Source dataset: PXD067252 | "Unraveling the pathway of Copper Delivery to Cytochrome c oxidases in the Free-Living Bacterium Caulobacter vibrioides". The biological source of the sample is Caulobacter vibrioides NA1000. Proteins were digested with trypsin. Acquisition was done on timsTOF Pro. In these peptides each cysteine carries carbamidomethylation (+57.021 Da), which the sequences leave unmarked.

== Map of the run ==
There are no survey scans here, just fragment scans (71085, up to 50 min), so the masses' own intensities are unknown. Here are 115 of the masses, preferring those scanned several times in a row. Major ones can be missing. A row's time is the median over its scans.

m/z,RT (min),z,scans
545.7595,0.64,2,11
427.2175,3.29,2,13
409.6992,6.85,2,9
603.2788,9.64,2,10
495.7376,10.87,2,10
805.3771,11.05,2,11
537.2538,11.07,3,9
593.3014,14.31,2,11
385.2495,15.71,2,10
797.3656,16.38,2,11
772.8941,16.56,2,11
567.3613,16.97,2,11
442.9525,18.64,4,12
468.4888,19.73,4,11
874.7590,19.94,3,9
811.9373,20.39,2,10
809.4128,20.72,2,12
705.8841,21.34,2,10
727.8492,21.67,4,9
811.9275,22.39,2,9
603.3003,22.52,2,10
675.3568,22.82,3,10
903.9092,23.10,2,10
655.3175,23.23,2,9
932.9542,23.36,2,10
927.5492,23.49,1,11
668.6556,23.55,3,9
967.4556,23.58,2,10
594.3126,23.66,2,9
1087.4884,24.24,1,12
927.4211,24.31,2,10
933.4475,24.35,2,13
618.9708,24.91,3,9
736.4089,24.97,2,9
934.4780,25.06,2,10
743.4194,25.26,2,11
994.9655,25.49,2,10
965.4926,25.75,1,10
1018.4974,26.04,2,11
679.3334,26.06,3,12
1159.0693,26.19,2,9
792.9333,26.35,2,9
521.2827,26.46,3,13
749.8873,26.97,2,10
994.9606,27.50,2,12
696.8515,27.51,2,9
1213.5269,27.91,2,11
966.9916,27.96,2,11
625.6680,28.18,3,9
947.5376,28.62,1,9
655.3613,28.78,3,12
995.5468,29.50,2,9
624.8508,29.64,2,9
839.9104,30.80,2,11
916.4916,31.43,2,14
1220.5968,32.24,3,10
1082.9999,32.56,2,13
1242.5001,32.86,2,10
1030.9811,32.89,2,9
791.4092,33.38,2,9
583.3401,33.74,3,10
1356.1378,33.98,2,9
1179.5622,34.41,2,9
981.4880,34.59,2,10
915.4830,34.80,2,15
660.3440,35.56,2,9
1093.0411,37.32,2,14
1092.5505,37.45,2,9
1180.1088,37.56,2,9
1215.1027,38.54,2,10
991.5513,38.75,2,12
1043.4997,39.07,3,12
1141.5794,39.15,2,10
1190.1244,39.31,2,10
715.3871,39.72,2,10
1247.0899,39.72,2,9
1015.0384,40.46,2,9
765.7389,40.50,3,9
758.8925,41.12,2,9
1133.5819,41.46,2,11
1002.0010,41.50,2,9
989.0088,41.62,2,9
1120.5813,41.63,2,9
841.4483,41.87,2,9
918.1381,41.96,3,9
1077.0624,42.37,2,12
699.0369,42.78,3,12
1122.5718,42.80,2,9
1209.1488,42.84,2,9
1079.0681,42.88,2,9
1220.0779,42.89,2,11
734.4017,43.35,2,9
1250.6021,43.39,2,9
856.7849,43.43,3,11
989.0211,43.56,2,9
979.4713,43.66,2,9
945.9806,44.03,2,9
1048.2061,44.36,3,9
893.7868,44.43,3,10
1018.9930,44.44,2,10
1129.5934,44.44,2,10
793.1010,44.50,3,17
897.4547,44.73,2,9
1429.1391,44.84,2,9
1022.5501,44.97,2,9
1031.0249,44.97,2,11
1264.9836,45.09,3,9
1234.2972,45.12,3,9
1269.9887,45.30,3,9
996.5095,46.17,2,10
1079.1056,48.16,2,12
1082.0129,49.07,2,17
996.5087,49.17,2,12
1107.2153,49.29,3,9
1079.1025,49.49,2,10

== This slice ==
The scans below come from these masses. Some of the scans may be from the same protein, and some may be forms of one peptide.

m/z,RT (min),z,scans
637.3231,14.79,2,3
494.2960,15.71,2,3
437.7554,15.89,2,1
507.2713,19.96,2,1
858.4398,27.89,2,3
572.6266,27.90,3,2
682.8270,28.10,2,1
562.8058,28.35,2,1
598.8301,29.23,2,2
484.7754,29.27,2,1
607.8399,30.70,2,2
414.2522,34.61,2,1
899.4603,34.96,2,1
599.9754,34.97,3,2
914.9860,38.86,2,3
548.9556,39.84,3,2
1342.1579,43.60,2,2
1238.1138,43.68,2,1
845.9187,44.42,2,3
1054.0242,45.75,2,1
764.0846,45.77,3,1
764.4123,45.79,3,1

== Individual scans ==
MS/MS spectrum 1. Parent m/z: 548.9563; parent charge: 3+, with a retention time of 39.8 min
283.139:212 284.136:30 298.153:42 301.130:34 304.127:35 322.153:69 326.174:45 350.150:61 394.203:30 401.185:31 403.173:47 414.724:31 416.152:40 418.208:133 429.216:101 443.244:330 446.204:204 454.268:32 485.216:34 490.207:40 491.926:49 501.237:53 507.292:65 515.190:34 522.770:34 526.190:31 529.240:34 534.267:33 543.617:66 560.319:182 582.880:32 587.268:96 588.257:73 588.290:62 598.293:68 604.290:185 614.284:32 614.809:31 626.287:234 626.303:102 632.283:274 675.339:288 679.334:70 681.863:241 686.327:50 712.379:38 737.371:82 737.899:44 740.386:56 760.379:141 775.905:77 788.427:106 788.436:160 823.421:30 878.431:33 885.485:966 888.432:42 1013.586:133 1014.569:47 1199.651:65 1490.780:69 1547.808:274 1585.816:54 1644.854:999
Peak assignments:
y5	560.319
y6	675.339
y7	788.427
y8	885.485
y8(2+)	443.244
y9	1013.586
y9(2+)	507.292
y10	1199.651
y11(2+)	681.863
y12	1490.780
y13	1547.808
b3	283.139
b4	446.204
b5	632.283
b6	760.379
b7(2+)	429.216
y12-NH3(2+)	737.371
b9-H2O(2+)	534.267
a4	418.208
a5	604.290
prec	1644.854
internal GGW	301.130
internal YW-CO	322.153
internal YW	350.150
internal KPLD	454.268
What it could be:
  PGQYWKPLDGGWIK (firm)

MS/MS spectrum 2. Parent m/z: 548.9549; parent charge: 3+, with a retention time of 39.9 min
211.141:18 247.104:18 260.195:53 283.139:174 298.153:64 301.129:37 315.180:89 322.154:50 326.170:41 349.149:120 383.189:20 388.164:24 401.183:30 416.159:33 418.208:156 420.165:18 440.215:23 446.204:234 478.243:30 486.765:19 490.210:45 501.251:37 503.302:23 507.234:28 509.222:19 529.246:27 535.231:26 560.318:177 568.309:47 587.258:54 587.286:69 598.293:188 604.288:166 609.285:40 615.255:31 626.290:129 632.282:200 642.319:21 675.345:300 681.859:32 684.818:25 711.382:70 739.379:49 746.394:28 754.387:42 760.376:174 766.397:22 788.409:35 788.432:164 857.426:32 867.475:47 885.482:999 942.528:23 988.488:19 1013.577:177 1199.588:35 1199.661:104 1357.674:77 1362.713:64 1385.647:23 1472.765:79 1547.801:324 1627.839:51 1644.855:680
Same precursor as scan 1 and at about the same time. Recurring here: scan 1's y5, y6, y7, y8, y9, y10, y11(2+) and y13.
Peak assignments:
y2	260.195
y4	503.302
y5	560.318
y6	675.345
y7	788.432
y8	885.482
y9	1013.577
y10	1199.661
y11	1362.713
y11(2+)	681.859
y13	1547.801
b3	283.139
b4	446.204
b5	632.282
b6	760.376
b7	857.426
b11	1199.588
b12	1385.647
y8-H2O	867.475
y12-H2O	1472.765
b5-NH3	615.255
b12-NH3(2+)	684.818
a4	418.208
a5	604.288
a12	1357.674
prec	1644.855
internal GGW	301.129
internal WK	315.180
internal PLD	326.170
internal GQY	349.149
internal PLDG	383.189
internal DGGW	416.159
internal PLDGG	440.215
internal YWK	478.243
internal GQYW	535.231
internal PLDGGW	626.290
What it could be:
  PGQYWKPLDGGWIK (firm)

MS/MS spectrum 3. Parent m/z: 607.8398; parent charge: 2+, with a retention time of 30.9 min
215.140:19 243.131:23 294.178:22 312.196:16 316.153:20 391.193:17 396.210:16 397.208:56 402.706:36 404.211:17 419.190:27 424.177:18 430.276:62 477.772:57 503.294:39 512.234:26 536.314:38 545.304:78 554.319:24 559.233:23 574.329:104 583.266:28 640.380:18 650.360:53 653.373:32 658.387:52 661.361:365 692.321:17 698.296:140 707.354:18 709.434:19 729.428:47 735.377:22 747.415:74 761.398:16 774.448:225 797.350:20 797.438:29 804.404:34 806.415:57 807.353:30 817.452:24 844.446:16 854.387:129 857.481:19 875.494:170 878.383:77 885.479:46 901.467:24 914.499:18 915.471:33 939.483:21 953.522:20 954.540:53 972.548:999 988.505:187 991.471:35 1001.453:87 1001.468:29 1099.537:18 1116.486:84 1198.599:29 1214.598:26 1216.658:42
Peak assignments:
y4	503.294
y5	574.329
y6	661.361
y7	774.448
y8	875.494
y9	972.548
b2	243.131
b5	554.319
y8-H2O	857.481
y9-H2O	954.540
y9-H2O(2+)	477.772
a2	215.140
What it could be:
  LEPTISANTLR (firm)

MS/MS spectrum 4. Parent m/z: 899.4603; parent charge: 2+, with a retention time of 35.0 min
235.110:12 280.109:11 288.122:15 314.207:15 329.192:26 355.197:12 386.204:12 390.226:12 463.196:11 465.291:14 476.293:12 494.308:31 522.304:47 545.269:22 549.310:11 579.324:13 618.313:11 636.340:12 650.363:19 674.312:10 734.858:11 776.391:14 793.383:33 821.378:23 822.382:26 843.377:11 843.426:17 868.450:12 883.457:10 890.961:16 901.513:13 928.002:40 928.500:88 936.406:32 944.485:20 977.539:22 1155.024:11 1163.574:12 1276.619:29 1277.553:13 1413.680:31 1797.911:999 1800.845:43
Peak assignments:
y3	329.192
y5	545.269
y6	674.312
y7	821.378
y8	936.406
y12	1276.619
y13	1413.680
y15(2+)	793.383
b3	314.207
b5	522.304
b6	579.324
b7	636.340
b10	977.539
a5	494.308
prec	1797.911
What it could be:
  LVTAHGGLIDFESEPGR (firm)

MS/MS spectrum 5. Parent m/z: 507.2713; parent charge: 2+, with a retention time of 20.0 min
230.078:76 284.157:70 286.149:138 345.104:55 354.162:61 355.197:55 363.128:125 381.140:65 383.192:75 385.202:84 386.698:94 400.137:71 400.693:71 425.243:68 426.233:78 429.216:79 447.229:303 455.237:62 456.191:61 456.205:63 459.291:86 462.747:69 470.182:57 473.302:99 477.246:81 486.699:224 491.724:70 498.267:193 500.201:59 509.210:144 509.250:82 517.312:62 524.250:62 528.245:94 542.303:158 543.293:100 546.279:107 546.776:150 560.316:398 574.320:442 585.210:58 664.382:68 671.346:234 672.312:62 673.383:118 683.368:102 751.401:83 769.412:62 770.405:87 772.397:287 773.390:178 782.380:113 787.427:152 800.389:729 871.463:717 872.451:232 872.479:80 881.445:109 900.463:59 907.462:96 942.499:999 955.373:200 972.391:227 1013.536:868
Peak assignments:
y4	447.229
y5	560.316
y6	671.346
y7	772.397
y7(2+)	386.698
y8	871.463
y9	942.499
y4-H2O	429.216
y5-H2O	542.303
y5-NH3	543.293
y9-H2O(2+)	462.747
prec-H2O(2+)	498.267
prec	1013.536
internal AVTE[Dehydrated]	383.192
What it could be:
  AAVTE[Dehydrated]INTGR (fair)
  AAVT[Dehydrated]EINTGR (speculative)
Positional isomers that this scan does not fully resolve.

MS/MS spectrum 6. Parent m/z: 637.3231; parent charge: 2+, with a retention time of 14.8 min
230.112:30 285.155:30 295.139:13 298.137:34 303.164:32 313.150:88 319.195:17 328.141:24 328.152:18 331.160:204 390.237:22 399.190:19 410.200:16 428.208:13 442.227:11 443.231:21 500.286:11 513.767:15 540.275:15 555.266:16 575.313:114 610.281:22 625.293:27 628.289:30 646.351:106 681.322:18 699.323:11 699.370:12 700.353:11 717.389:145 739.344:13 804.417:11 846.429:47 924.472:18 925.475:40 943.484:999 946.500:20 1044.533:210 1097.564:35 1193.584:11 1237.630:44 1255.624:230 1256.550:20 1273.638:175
Peak assignments:
y3	319.195
y4	390.237
y6	575.313
y7	646.351
y8	717.389
y9	846.429
y10	943.484
y11	1044.533
b3	230.112
b4	331.160
b5	428.208
b7	628.289
b8	699.323
y5-H2O	500.286
y8-H2O	699.370
y8-NH3	700.353
y10-H2O	925.475
y11-H2O(2+)	513.767
y12-H2O	1097.564
b4-H2O	313.150
b5-H2O	410.200
b7-H2O	610.281
b8-H2O	681.322
a4	303.164
prec	1273.638
internal PEA	298.137
What it could be:
  TGATPEAAGQATAK (firm)

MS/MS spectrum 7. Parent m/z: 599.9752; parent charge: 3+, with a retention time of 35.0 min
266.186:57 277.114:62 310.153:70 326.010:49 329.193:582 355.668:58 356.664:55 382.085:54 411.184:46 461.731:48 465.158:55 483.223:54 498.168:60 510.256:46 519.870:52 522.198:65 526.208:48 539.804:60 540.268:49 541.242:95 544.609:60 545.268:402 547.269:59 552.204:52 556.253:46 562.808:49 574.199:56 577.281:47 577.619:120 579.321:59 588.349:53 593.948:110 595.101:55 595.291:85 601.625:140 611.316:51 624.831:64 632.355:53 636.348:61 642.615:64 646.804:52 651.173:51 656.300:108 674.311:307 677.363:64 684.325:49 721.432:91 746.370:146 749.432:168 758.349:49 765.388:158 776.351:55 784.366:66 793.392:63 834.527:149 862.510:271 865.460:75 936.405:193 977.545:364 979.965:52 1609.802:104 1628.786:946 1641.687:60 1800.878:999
The same neutral mass as scan 4, at another charge and at about the same time. Recurring here: scan 4's b6, b7, b10, y3, y5, y6, y8 and y15(2+).
Peak assignments:
y3	329.193
y5	545.268
y6	674.311
y8	936.405
y15(2+)	793.392
b6	579.321
b7	636.348
b8	749.432
b9	862.510
b10	977.545
b11(2+)	562.808
y6-H2O	656.300
a8	721.432
internal TAH	310.153
What it could be:
  LVTAHGGLIDFESEPGR (firm)

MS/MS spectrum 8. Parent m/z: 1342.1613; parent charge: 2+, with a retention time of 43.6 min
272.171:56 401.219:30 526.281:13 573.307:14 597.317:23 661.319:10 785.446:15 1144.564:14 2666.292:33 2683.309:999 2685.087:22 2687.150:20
Peak assignments:
y2	272.171
y3	401.219
y5	573.307
y7	785.446
b5	526.281
b6	597.317
prec	2683.309
What it could be:
  TPIVDAYTTDDSSGLFTNVITAEPR (good)

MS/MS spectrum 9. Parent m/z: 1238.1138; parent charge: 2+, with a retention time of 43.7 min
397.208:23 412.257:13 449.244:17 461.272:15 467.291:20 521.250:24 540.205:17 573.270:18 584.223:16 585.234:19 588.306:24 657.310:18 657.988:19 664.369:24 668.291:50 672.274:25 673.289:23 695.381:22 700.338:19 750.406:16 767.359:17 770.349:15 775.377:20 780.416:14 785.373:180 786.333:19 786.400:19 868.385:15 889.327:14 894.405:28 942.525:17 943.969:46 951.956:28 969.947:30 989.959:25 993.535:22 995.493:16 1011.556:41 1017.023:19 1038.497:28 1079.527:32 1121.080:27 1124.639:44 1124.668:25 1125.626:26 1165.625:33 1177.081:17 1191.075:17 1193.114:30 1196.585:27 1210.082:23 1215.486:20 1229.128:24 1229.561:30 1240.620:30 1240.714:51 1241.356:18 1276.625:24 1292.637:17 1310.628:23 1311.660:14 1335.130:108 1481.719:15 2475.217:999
Peak assignments:
y12	1310.628
y19(2+)	1017.023
b7	785.373
b11	1165.625
y12-H2O	1292.637
y18-H2O(2+)	943.969
b6-H2O	668.291
b7-H2O	767.359
prec-H2O(2+)	1229.128
What it could be:
  EEALQDVPIAVSAFSQDSLEAQK (tentative)

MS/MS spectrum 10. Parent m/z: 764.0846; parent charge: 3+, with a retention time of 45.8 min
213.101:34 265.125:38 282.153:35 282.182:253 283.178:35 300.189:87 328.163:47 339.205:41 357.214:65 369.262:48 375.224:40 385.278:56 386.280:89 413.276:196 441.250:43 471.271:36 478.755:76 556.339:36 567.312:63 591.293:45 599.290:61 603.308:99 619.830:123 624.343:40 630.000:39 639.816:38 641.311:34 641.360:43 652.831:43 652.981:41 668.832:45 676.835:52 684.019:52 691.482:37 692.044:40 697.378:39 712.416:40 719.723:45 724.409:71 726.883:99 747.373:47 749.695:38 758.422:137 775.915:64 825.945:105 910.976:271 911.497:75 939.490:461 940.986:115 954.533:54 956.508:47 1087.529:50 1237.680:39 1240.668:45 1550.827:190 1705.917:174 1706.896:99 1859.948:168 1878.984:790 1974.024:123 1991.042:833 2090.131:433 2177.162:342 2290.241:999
Peak assignments:
y3	375.224
y5	591.293
y8	954.533
y10	1237.680
y11(2+)	676.835
y13	1550.827
y13(2+)	775.915
y15	1706.896
y16(2+)	910.976
y17(2+)	939.490
y18	1991.042
y19	2090.131
y19(3+)	697.378
y20	2177.162
b3	300.189
b4	413.276
b7	641.360
y3-H2O	357.214
y17-H2O	1859.948
y18-NH3	1974.024
b3-H2O	282.182
b6-NH3	567.312
b7-NH3	624.343
a4	385.278
prec-NH3(3+)	758.422
prec	2290.241
internal GNGV	328.163
What it could be:
  LSVIGNGVVVDPWHLLSEIDK (firm)

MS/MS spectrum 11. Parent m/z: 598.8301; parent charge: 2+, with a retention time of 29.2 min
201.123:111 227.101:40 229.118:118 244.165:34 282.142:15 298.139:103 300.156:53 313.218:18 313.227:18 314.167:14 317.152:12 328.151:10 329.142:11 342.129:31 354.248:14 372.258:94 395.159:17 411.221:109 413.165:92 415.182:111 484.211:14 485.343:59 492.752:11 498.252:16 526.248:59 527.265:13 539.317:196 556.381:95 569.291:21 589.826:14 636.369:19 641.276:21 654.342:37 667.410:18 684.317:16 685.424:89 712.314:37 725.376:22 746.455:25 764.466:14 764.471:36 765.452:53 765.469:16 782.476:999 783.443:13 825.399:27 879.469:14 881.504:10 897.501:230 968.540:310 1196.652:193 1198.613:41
Peak assignments:
y2	244.165
y3	372.258
y4	485.343
y5	556.381
y6	685.424
y7	782.476
y8	897.501
y9	968.540
b2	229.118
b3	300.156
b4	415.182
b6	641.276
b7	712.314
b8	825.399
y3-H2O	354.248
y6-H2O	667.410
y7-H2O	764.466
y7-NH3	765.452
b3-H2O	282.142
a2	201.123
a7	684.317
prec-H2O(2+)	589.826
prec	1196.652
internal PE	227.101
internal PEA	298.139
internal DPE	342.129
internal PEAL	411.221
internal ADPE	413.165
internal PEALK	539.317
internal PEALKP	636.369
What it could be:
  DLADPEALKPK (firm)

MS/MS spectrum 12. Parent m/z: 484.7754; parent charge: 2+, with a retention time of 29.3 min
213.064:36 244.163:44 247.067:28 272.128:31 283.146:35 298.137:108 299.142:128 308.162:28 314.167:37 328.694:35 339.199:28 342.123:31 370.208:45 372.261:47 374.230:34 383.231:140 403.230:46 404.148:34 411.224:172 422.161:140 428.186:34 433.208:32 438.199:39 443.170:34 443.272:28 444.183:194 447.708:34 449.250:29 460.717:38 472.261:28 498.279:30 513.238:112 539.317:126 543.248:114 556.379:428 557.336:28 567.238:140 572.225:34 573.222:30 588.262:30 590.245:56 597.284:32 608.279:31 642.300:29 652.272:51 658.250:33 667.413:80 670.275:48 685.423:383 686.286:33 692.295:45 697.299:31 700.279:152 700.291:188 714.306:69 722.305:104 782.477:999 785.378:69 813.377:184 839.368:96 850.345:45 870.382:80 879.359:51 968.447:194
Compared with scan 11, this peptide measures about 228.11 Da lighter. The peaks in common include scan 11's y2, y3, y5, y6 and y7. Shifted by that mass: scan 11's b8 to 597.284 (b6 here).
Peak assignments:
y2	244.163
y3	372.261
y5	556.379
y6	685.423
y7	782.477
y8(2+)	449.250
b6	597.284
y6-H2O	667.413
y7-NH3(2+)	383.231
internal PEA	298.137
internal EAL	314.167
internal PEAL	411.224
internal PEALK	539.317
What it could be:
  ADPEALKPK (firm)

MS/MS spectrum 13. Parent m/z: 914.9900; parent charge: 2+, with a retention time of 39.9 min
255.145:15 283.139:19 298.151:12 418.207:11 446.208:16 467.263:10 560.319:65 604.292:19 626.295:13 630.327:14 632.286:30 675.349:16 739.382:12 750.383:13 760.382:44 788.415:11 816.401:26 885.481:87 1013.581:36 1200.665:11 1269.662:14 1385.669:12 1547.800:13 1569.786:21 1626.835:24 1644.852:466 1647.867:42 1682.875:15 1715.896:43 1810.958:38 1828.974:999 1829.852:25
Compared with scan 1, the neutral mass is about 184.12 Da heavier. Recurring here: scan 1's y5, y6, y7, y8, y9 and y13. Shifted by that mass: that scan's b3 to 467.263 (b5 here), b4 to 630.327 (b6 here), b5 to 816.401 (b7 here).
Peak assignments:
y5	560.319
y6	675.349
y7	788.415
y8	885.481
y9	1013.581
y13	1547.800
y14	1644.852
y15	1715.896
b5	467.263
b6	630.327
b7	816.401
b11	1269.662
b14	1569.786
b15	1682.875
y14-H2O	1626.835
prec	1828.974
internal PGQ	283.139
internal PLDGGW	626.295
internal PGQYW	632.286
internal PGQYWK	760.382
What it could be:
  LAPGQYWKPLDGGWIK (firm)

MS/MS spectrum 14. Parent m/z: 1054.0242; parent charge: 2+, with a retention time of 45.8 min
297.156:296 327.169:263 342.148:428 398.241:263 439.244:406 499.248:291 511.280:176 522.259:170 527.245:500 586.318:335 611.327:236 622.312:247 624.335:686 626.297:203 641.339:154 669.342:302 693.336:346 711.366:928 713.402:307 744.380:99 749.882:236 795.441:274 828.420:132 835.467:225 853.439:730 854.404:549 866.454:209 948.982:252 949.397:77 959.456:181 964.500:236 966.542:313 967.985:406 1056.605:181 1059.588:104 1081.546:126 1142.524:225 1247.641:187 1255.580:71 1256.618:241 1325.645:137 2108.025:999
Peak assignments:
y8	854.404
y13	1325.645
y20(2+)	967.985
b4	327.169
b6	527.245
b8	711.366
b10	853.439
b11	966.542
b12	1081.546
y6-CH4SO	586.318
y20-NH3(2+)	959.456
b7-H2O	622.312
a6	499.248
internal APGA	297.156
What it could be:
  TAPGAELAAAIDATFGGM[Oxidation]DALK (good)

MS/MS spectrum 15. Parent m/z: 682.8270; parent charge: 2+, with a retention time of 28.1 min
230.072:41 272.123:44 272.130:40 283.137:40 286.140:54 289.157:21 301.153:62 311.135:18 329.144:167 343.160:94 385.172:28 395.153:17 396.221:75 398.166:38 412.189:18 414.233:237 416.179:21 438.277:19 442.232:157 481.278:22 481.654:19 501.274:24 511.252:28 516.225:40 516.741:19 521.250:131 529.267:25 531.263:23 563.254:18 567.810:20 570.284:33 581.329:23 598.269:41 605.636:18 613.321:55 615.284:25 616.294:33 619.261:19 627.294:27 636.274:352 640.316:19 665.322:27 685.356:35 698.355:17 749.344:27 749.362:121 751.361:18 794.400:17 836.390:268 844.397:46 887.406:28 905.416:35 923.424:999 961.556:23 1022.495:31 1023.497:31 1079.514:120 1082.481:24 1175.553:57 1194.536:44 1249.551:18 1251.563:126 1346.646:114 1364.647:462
Peak assignments:
y2	289.157
y4	521.250
y5	636.274
y6	749.362
y7	836.390
y8	923.424
y9	1022.495
y10	1079.514
y11	1194.536
y12	1251.563
b3	286.140
b4	343.160
b5	442.232
b6	529.267
b7	616.294
b9	844.397
y2-NH3	272.130
y5-NH3	619.261
y8-H2O	905.416
y10-H2O(2+)	531.263
b6-H2O	511.252
a5	414.233
prec	1364.647
internal DGV	272.123
internal GDGV	329.144
y9 isotope	1023.497
What it could be:
  IGDGVSSIDTMNR (firm)

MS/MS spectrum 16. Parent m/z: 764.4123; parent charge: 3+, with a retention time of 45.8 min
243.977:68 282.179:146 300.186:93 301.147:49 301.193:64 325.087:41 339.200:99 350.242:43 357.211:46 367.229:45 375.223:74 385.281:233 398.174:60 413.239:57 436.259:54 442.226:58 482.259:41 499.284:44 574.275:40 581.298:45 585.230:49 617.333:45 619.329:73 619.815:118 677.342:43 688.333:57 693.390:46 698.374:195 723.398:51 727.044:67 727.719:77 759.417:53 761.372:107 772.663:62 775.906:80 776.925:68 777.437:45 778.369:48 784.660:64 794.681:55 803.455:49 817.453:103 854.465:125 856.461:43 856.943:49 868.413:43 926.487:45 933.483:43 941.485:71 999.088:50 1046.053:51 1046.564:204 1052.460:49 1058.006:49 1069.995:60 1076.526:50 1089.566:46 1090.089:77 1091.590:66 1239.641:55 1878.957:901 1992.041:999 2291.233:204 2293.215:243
Against scan 10, the neutral mass is about 0.98 Da heavier. Shared peaks include scan 10's b3, y3 and y13(2+). Shifted by that mass: that scan's y18 to 1992.041.
Peak assignments:
y3	375.223
y7	817.453
y10(2+)	619.329
y13(2+)	775.906
y17	1878.957
y18	1992.041
y19(2+)	1046.053
y20(2+)	1089.566
b3	300.186
y3-H2O	357.211
y5-NH3	574.275
b3-H2O	282.179
b8-H2O	723.398
internal VVVD	413.239
What it could be:
  LSVIGN[Deamidated]GVVVDPWHLLSEIDK (good)

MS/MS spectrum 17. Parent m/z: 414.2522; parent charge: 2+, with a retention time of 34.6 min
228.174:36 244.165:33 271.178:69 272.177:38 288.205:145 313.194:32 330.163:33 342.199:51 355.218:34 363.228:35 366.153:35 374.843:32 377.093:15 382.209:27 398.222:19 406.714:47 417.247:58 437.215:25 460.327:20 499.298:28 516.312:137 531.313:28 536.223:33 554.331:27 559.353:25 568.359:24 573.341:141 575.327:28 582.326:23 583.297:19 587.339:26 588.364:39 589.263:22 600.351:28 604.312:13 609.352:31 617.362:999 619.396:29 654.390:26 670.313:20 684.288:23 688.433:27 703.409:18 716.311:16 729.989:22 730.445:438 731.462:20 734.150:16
Peak assignments:
y2	288.205
y3	417.247
y4	516.312
y5	617.362
y6	730.445
y2-NH3	271.178
What it could be:
  PITVEIR (firm)

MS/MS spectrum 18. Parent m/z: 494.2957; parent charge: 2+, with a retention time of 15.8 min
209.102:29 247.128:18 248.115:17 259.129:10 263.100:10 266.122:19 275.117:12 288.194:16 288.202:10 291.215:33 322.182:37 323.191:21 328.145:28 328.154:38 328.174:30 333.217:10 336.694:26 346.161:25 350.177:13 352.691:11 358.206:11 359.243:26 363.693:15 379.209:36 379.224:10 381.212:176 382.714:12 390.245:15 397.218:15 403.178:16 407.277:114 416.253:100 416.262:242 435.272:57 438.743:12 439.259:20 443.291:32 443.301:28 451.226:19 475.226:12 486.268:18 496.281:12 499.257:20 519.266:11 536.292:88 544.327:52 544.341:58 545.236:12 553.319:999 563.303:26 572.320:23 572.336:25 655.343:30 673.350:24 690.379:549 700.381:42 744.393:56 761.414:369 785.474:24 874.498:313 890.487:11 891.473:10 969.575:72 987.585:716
Peak assignments:
y2	288.202
y3	359.243
y4	416.262
y5	553.319
y6	690.379
y7	761.414
y7(2+)	381.212
y8	874.498
b4	435.272
b5	572.336
b7	700.381
y5-NH3	536.292
y6-NH3	673.350
y7-NH3	744.393
a4	407.277
prec	987.585
internal AH	209.102
internal HGA	266.122
internal AHH	346.161
internal HGAL	379.209
What it could be:
  LLAHHGALR (firm)

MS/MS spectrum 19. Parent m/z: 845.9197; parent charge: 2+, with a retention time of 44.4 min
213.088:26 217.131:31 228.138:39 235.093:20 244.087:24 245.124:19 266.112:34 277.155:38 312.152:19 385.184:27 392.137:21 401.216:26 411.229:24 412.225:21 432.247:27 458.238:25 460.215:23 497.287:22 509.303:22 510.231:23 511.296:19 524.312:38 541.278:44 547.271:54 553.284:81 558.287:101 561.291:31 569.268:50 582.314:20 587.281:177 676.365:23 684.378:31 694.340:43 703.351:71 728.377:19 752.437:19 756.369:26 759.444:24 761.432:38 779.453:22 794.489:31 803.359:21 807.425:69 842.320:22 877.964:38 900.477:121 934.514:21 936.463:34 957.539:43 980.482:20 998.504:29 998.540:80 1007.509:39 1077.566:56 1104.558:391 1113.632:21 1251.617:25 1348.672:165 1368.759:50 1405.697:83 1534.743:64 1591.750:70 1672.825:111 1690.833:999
Peak assignments:
y4	432.247
y5	547.271
y6	694.340
y7	807.425
y8	936.463
y9	1007.509
y10	1104.558
y11	1251.617
y12	1348.672
y13	1405.697
y13(2+)	703.351
y14	1534.743
y15	1591.750
b6	587.281
b6-H2O	569.268
prec	1690.833
internal PAELF	558.287
What it could be:
  VGEGPFPAELFDEVGK (firm)

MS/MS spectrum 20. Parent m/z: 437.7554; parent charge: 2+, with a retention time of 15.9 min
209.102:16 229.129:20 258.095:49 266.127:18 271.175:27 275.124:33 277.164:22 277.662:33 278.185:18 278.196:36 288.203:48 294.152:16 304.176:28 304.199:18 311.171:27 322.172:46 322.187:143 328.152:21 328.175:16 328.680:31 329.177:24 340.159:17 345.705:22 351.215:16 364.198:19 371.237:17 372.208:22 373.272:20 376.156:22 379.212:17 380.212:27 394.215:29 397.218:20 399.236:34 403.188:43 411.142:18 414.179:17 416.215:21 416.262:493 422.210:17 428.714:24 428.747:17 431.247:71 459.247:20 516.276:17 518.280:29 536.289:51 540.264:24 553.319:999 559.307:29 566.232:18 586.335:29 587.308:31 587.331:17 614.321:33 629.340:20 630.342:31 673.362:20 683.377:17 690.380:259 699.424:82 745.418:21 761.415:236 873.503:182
Against scan 18, the neutral mass is about 113.08 Da lighter. Recurring here: scan 18's y2, y4, y5, y6 and y7. Moved by the same mass: that scan's b4 to 322.187 (b3 here), b5 to 459.247 (b4 here), b7 to 587.308 (b6 here).
Peak assignments:
y2	288.203
y4	416.262
y5	553.319
y5(2+)	277.164
y6	690.380
y7	761.415
b3	322.187
b4	459.247
b6	587.308
b6(2+)	294.152
y2-NH3	271.175
y4-NH3	399.236
y5-NH3	536.289
b3-H2O	304.176
a6	559.307
prec-H2O(2+)	428.747
internal AH	209.102
internal HGA	266.127
internal HH	275.124
What it could be:
  LAHHGALR (firm)

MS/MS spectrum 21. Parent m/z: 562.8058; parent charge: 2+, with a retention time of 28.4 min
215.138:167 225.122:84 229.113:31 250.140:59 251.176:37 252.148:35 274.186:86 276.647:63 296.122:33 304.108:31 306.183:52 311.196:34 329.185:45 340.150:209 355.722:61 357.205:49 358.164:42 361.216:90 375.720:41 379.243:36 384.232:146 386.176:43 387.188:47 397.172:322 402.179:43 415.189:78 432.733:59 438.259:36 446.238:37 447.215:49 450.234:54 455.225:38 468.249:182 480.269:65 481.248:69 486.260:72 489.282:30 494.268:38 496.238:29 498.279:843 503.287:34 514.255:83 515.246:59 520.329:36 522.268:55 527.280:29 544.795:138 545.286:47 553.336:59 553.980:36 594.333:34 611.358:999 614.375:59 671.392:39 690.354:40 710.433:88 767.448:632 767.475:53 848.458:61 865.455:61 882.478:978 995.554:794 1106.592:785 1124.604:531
Peak assignments:
y2	274.186
y3	361.216
y4	498.279
y5	611.358
y5(2+)	306.183
y6	710.433
y6(2+)	355.722
y7	767.448
y7(2+)	384.232
y8	882.478
y9	995.554
b3	358.164
b4	415.189
b5	514.255
y4-H2O	480.269
y4-NH3	481.248
y5-NH3	594.333
y7-NH3(2+)	375.720
y8-NH3	865.455
y8-H2O(2+)	432.733
y9-H2O(2+)	489.282
b2-H2O	225.122
b3-H2O	340.150
b4-H2O	397.172
b5-H2O	496.238
a2	215.138
a4	387.188
prec	1124.604
What it could be:
  ELDGVLHSVR (firm)

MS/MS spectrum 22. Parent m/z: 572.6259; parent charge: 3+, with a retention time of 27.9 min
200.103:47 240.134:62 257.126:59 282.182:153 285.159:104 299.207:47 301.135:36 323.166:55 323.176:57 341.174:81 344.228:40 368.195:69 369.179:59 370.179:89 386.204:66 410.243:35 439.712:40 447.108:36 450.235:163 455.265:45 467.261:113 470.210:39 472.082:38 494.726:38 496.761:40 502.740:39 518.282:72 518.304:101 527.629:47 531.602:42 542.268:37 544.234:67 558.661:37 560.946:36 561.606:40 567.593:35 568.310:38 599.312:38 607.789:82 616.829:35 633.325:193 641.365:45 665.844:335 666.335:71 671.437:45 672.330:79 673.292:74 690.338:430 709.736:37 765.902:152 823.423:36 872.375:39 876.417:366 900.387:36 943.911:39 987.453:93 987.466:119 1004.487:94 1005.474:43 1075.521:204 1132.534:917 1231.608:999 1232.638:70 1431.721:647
Peak assignments:
y6	633.325
y7	690.338
y8	876.417
y9	1004.487
y9(2+)	502.740
y10	1075.521
y11	1132.534
y12	1231.608
y13(2+)	665.844
y14	1431.721
y15(2+)	765.902
b3	285.159
b4	386.204
b7	641.365
y7-H2O	672.330
y9-NH3	987.453
y12-NH3(2+)	607.789
b4-H2O	368.195
b4-NH3	369.179
b5-H2O	467.261
b9-NH3	823.423
internal AQ	200.103
internal GAQ	257.126
What it could be:
  ANVTVVGAQWGDEGKGK (firm)

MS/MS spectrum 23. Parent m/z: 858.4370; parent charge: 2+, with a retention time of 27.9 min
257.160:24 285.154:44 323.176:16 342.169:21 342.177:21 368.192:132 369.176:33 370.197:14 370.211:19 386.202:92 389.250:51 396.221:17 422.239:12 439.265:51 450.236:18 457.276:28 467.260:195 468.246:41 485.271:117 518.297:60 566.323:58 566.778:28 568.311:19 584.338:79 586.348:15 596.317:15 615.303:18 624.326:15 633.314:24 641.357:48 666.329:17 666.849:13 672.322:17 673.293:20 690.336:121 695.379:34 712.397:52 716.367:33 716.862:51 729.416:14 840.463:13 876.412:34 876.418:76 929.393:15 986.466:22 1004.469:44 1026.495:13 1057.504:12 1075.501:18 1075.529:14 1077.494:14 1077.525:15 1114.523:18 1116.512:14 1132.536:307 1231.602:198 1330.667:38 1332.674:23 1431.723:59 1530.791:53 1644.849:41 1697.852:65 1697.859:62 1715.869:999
Same neutral mass as scan 22, in a different charge state and at about the same time. Shared peaks include scan 22's y6, y7, y8, y9, y10, y11, y12 and y14.
Peak assignments:
y4	389.250
y5	518.297
y6	633.314
y7	690.336
y8	876.418
y9	1004.469
y10	1075.529
y11	1132.536
y11(2+)	566.778
y12	1231.602
y13	1330.667
y14	1431.723
y14(2+)	716.367
y15	1530.791
y16	1644.849
b3	285.154
b4	386.202
b5	485.271
b6	584.338
b7	641.357
b8	712.397
b9	840.463
y6-H2O	615.303
y7-H2O	672.322
y9-H2O	986.466
y10-H2O	1057.504
y11-H2O	1114.523
b4-H2O	368.192
b4-NH3	369.176
b5-H2O	467.260
b5-NH3	468.246
b6-H2O	566.323
b7-NH3	624.326
b8-NH3	695.379
a3	257.160
a5	457.276
prec	1715.869
y14(2+) isotope	716.862
What it could be:
  ANVTVVGAQWGDEGKGK (firm)

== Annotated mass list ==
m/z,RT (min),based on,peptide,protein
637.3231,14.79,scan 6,TGATPEAAGQATAK,DUF1318 domain-containing protein (A0A0H3CDZ2)
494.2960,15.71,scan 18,LLAHHGALR,purA
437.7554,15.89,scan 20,LAHHGALR,purA
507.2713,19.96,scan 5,AAVTE[Dehydrated]INTGR (site uncertain),DUF1318 domain-containing protein (A0A0H3CDZ2)
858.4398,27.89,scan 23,ANVTVVGAQWGDEGKGK,purA
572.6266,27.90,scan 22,ANVTVVGAQWGDEGKGK,purA
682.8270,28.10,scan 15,IGDGVSSIDTMNR,TonB-dependent receptor (A0A0H3CCQ2)
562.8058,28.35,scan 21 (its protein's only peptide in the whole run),ELDGVLHSVR,usg (rests on one peptide)
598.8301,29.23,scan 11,DLADPEALKPK,purA
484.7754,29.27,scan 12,ADPEALKPK,purA
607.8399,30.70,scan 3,LEPTISANTLR,Superoxide dismutase (A0A0H3CDZ7)
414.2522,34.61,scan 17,PITVEIR,DUF4139 domain-containing protein (A0A0H3C7A5)
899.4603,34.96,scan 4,LVTAHGGLIDFESEPGR,histidine kinase (A0A0H3C7H1)
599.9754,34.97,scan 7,LVTAHGGLIDFESEPGR,histidine kinase (A0A0H3C7H1)
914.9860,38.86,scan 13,LAPGQYWKPLDGGWIK,DUF1318 domain-containing protein (A0A0H3CDZ2)
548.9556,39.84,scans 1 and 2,PGQYWKPLDGGWIK,DUF1318 domain-containing protein (A0A0H3CDZ2)
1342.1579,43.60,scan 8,TPIVDAYTTDDSSGLFTNVITAEPR,TonB-dependent receptor (A0A0H3CCQ2)
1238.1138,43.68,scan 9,EEALQDVPIAVSAFSQDSLEAQK (uncertain),"TonB-dependent receptor (A0A0H3CCQ2), if the peptide is right"
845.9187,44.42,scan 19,VGEGPFPAELFDEVGK,purA
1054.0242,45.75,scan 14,TAPGAELAAAIDATFGGM[Oxidation]DALK,Superoxide dismutase (A0A0H3CDZ7)
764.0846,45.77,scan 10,LSVIGNGVVVDPWHLLSEIDK,purA
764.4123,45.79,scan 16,LSVIGN[Deamidated]GVVVDPWHLLSEIDK,purA

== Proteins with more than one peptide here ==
- Scans 1, 2, 5, 6 and 13: 4 peptides of DUF1318 domain-containing protein (CCNA_03667, A0A0H3CDZ2). These scans cover residues 63-72, 83-96 and 102-117 of its 118 residues.
- Scans 3 and 14: 2 peptides of Superoxide dismutase (CCNA_03672, A0A0H3CDZ7). These scans cover residues 15-25 and 85-106 of its 206 residues.
- Scans 8 and 15: 2 peptides of TonB-dependent receptor (CCNA_03263, A0A0H3CCQ2). These scans cover residues 709-721 and 903-927 of its 937 residues. Scan 9 may belong here too.
- Scans 10, 11, 12, 16, 18, 19, 20, 22 and 23: 7 peptides of Adenylosuccinate synthetase (purA, B8H3C9). These scans cover residues 2-18, 64-84, 149-159, 163-171 and 271-286 of its 428 residues.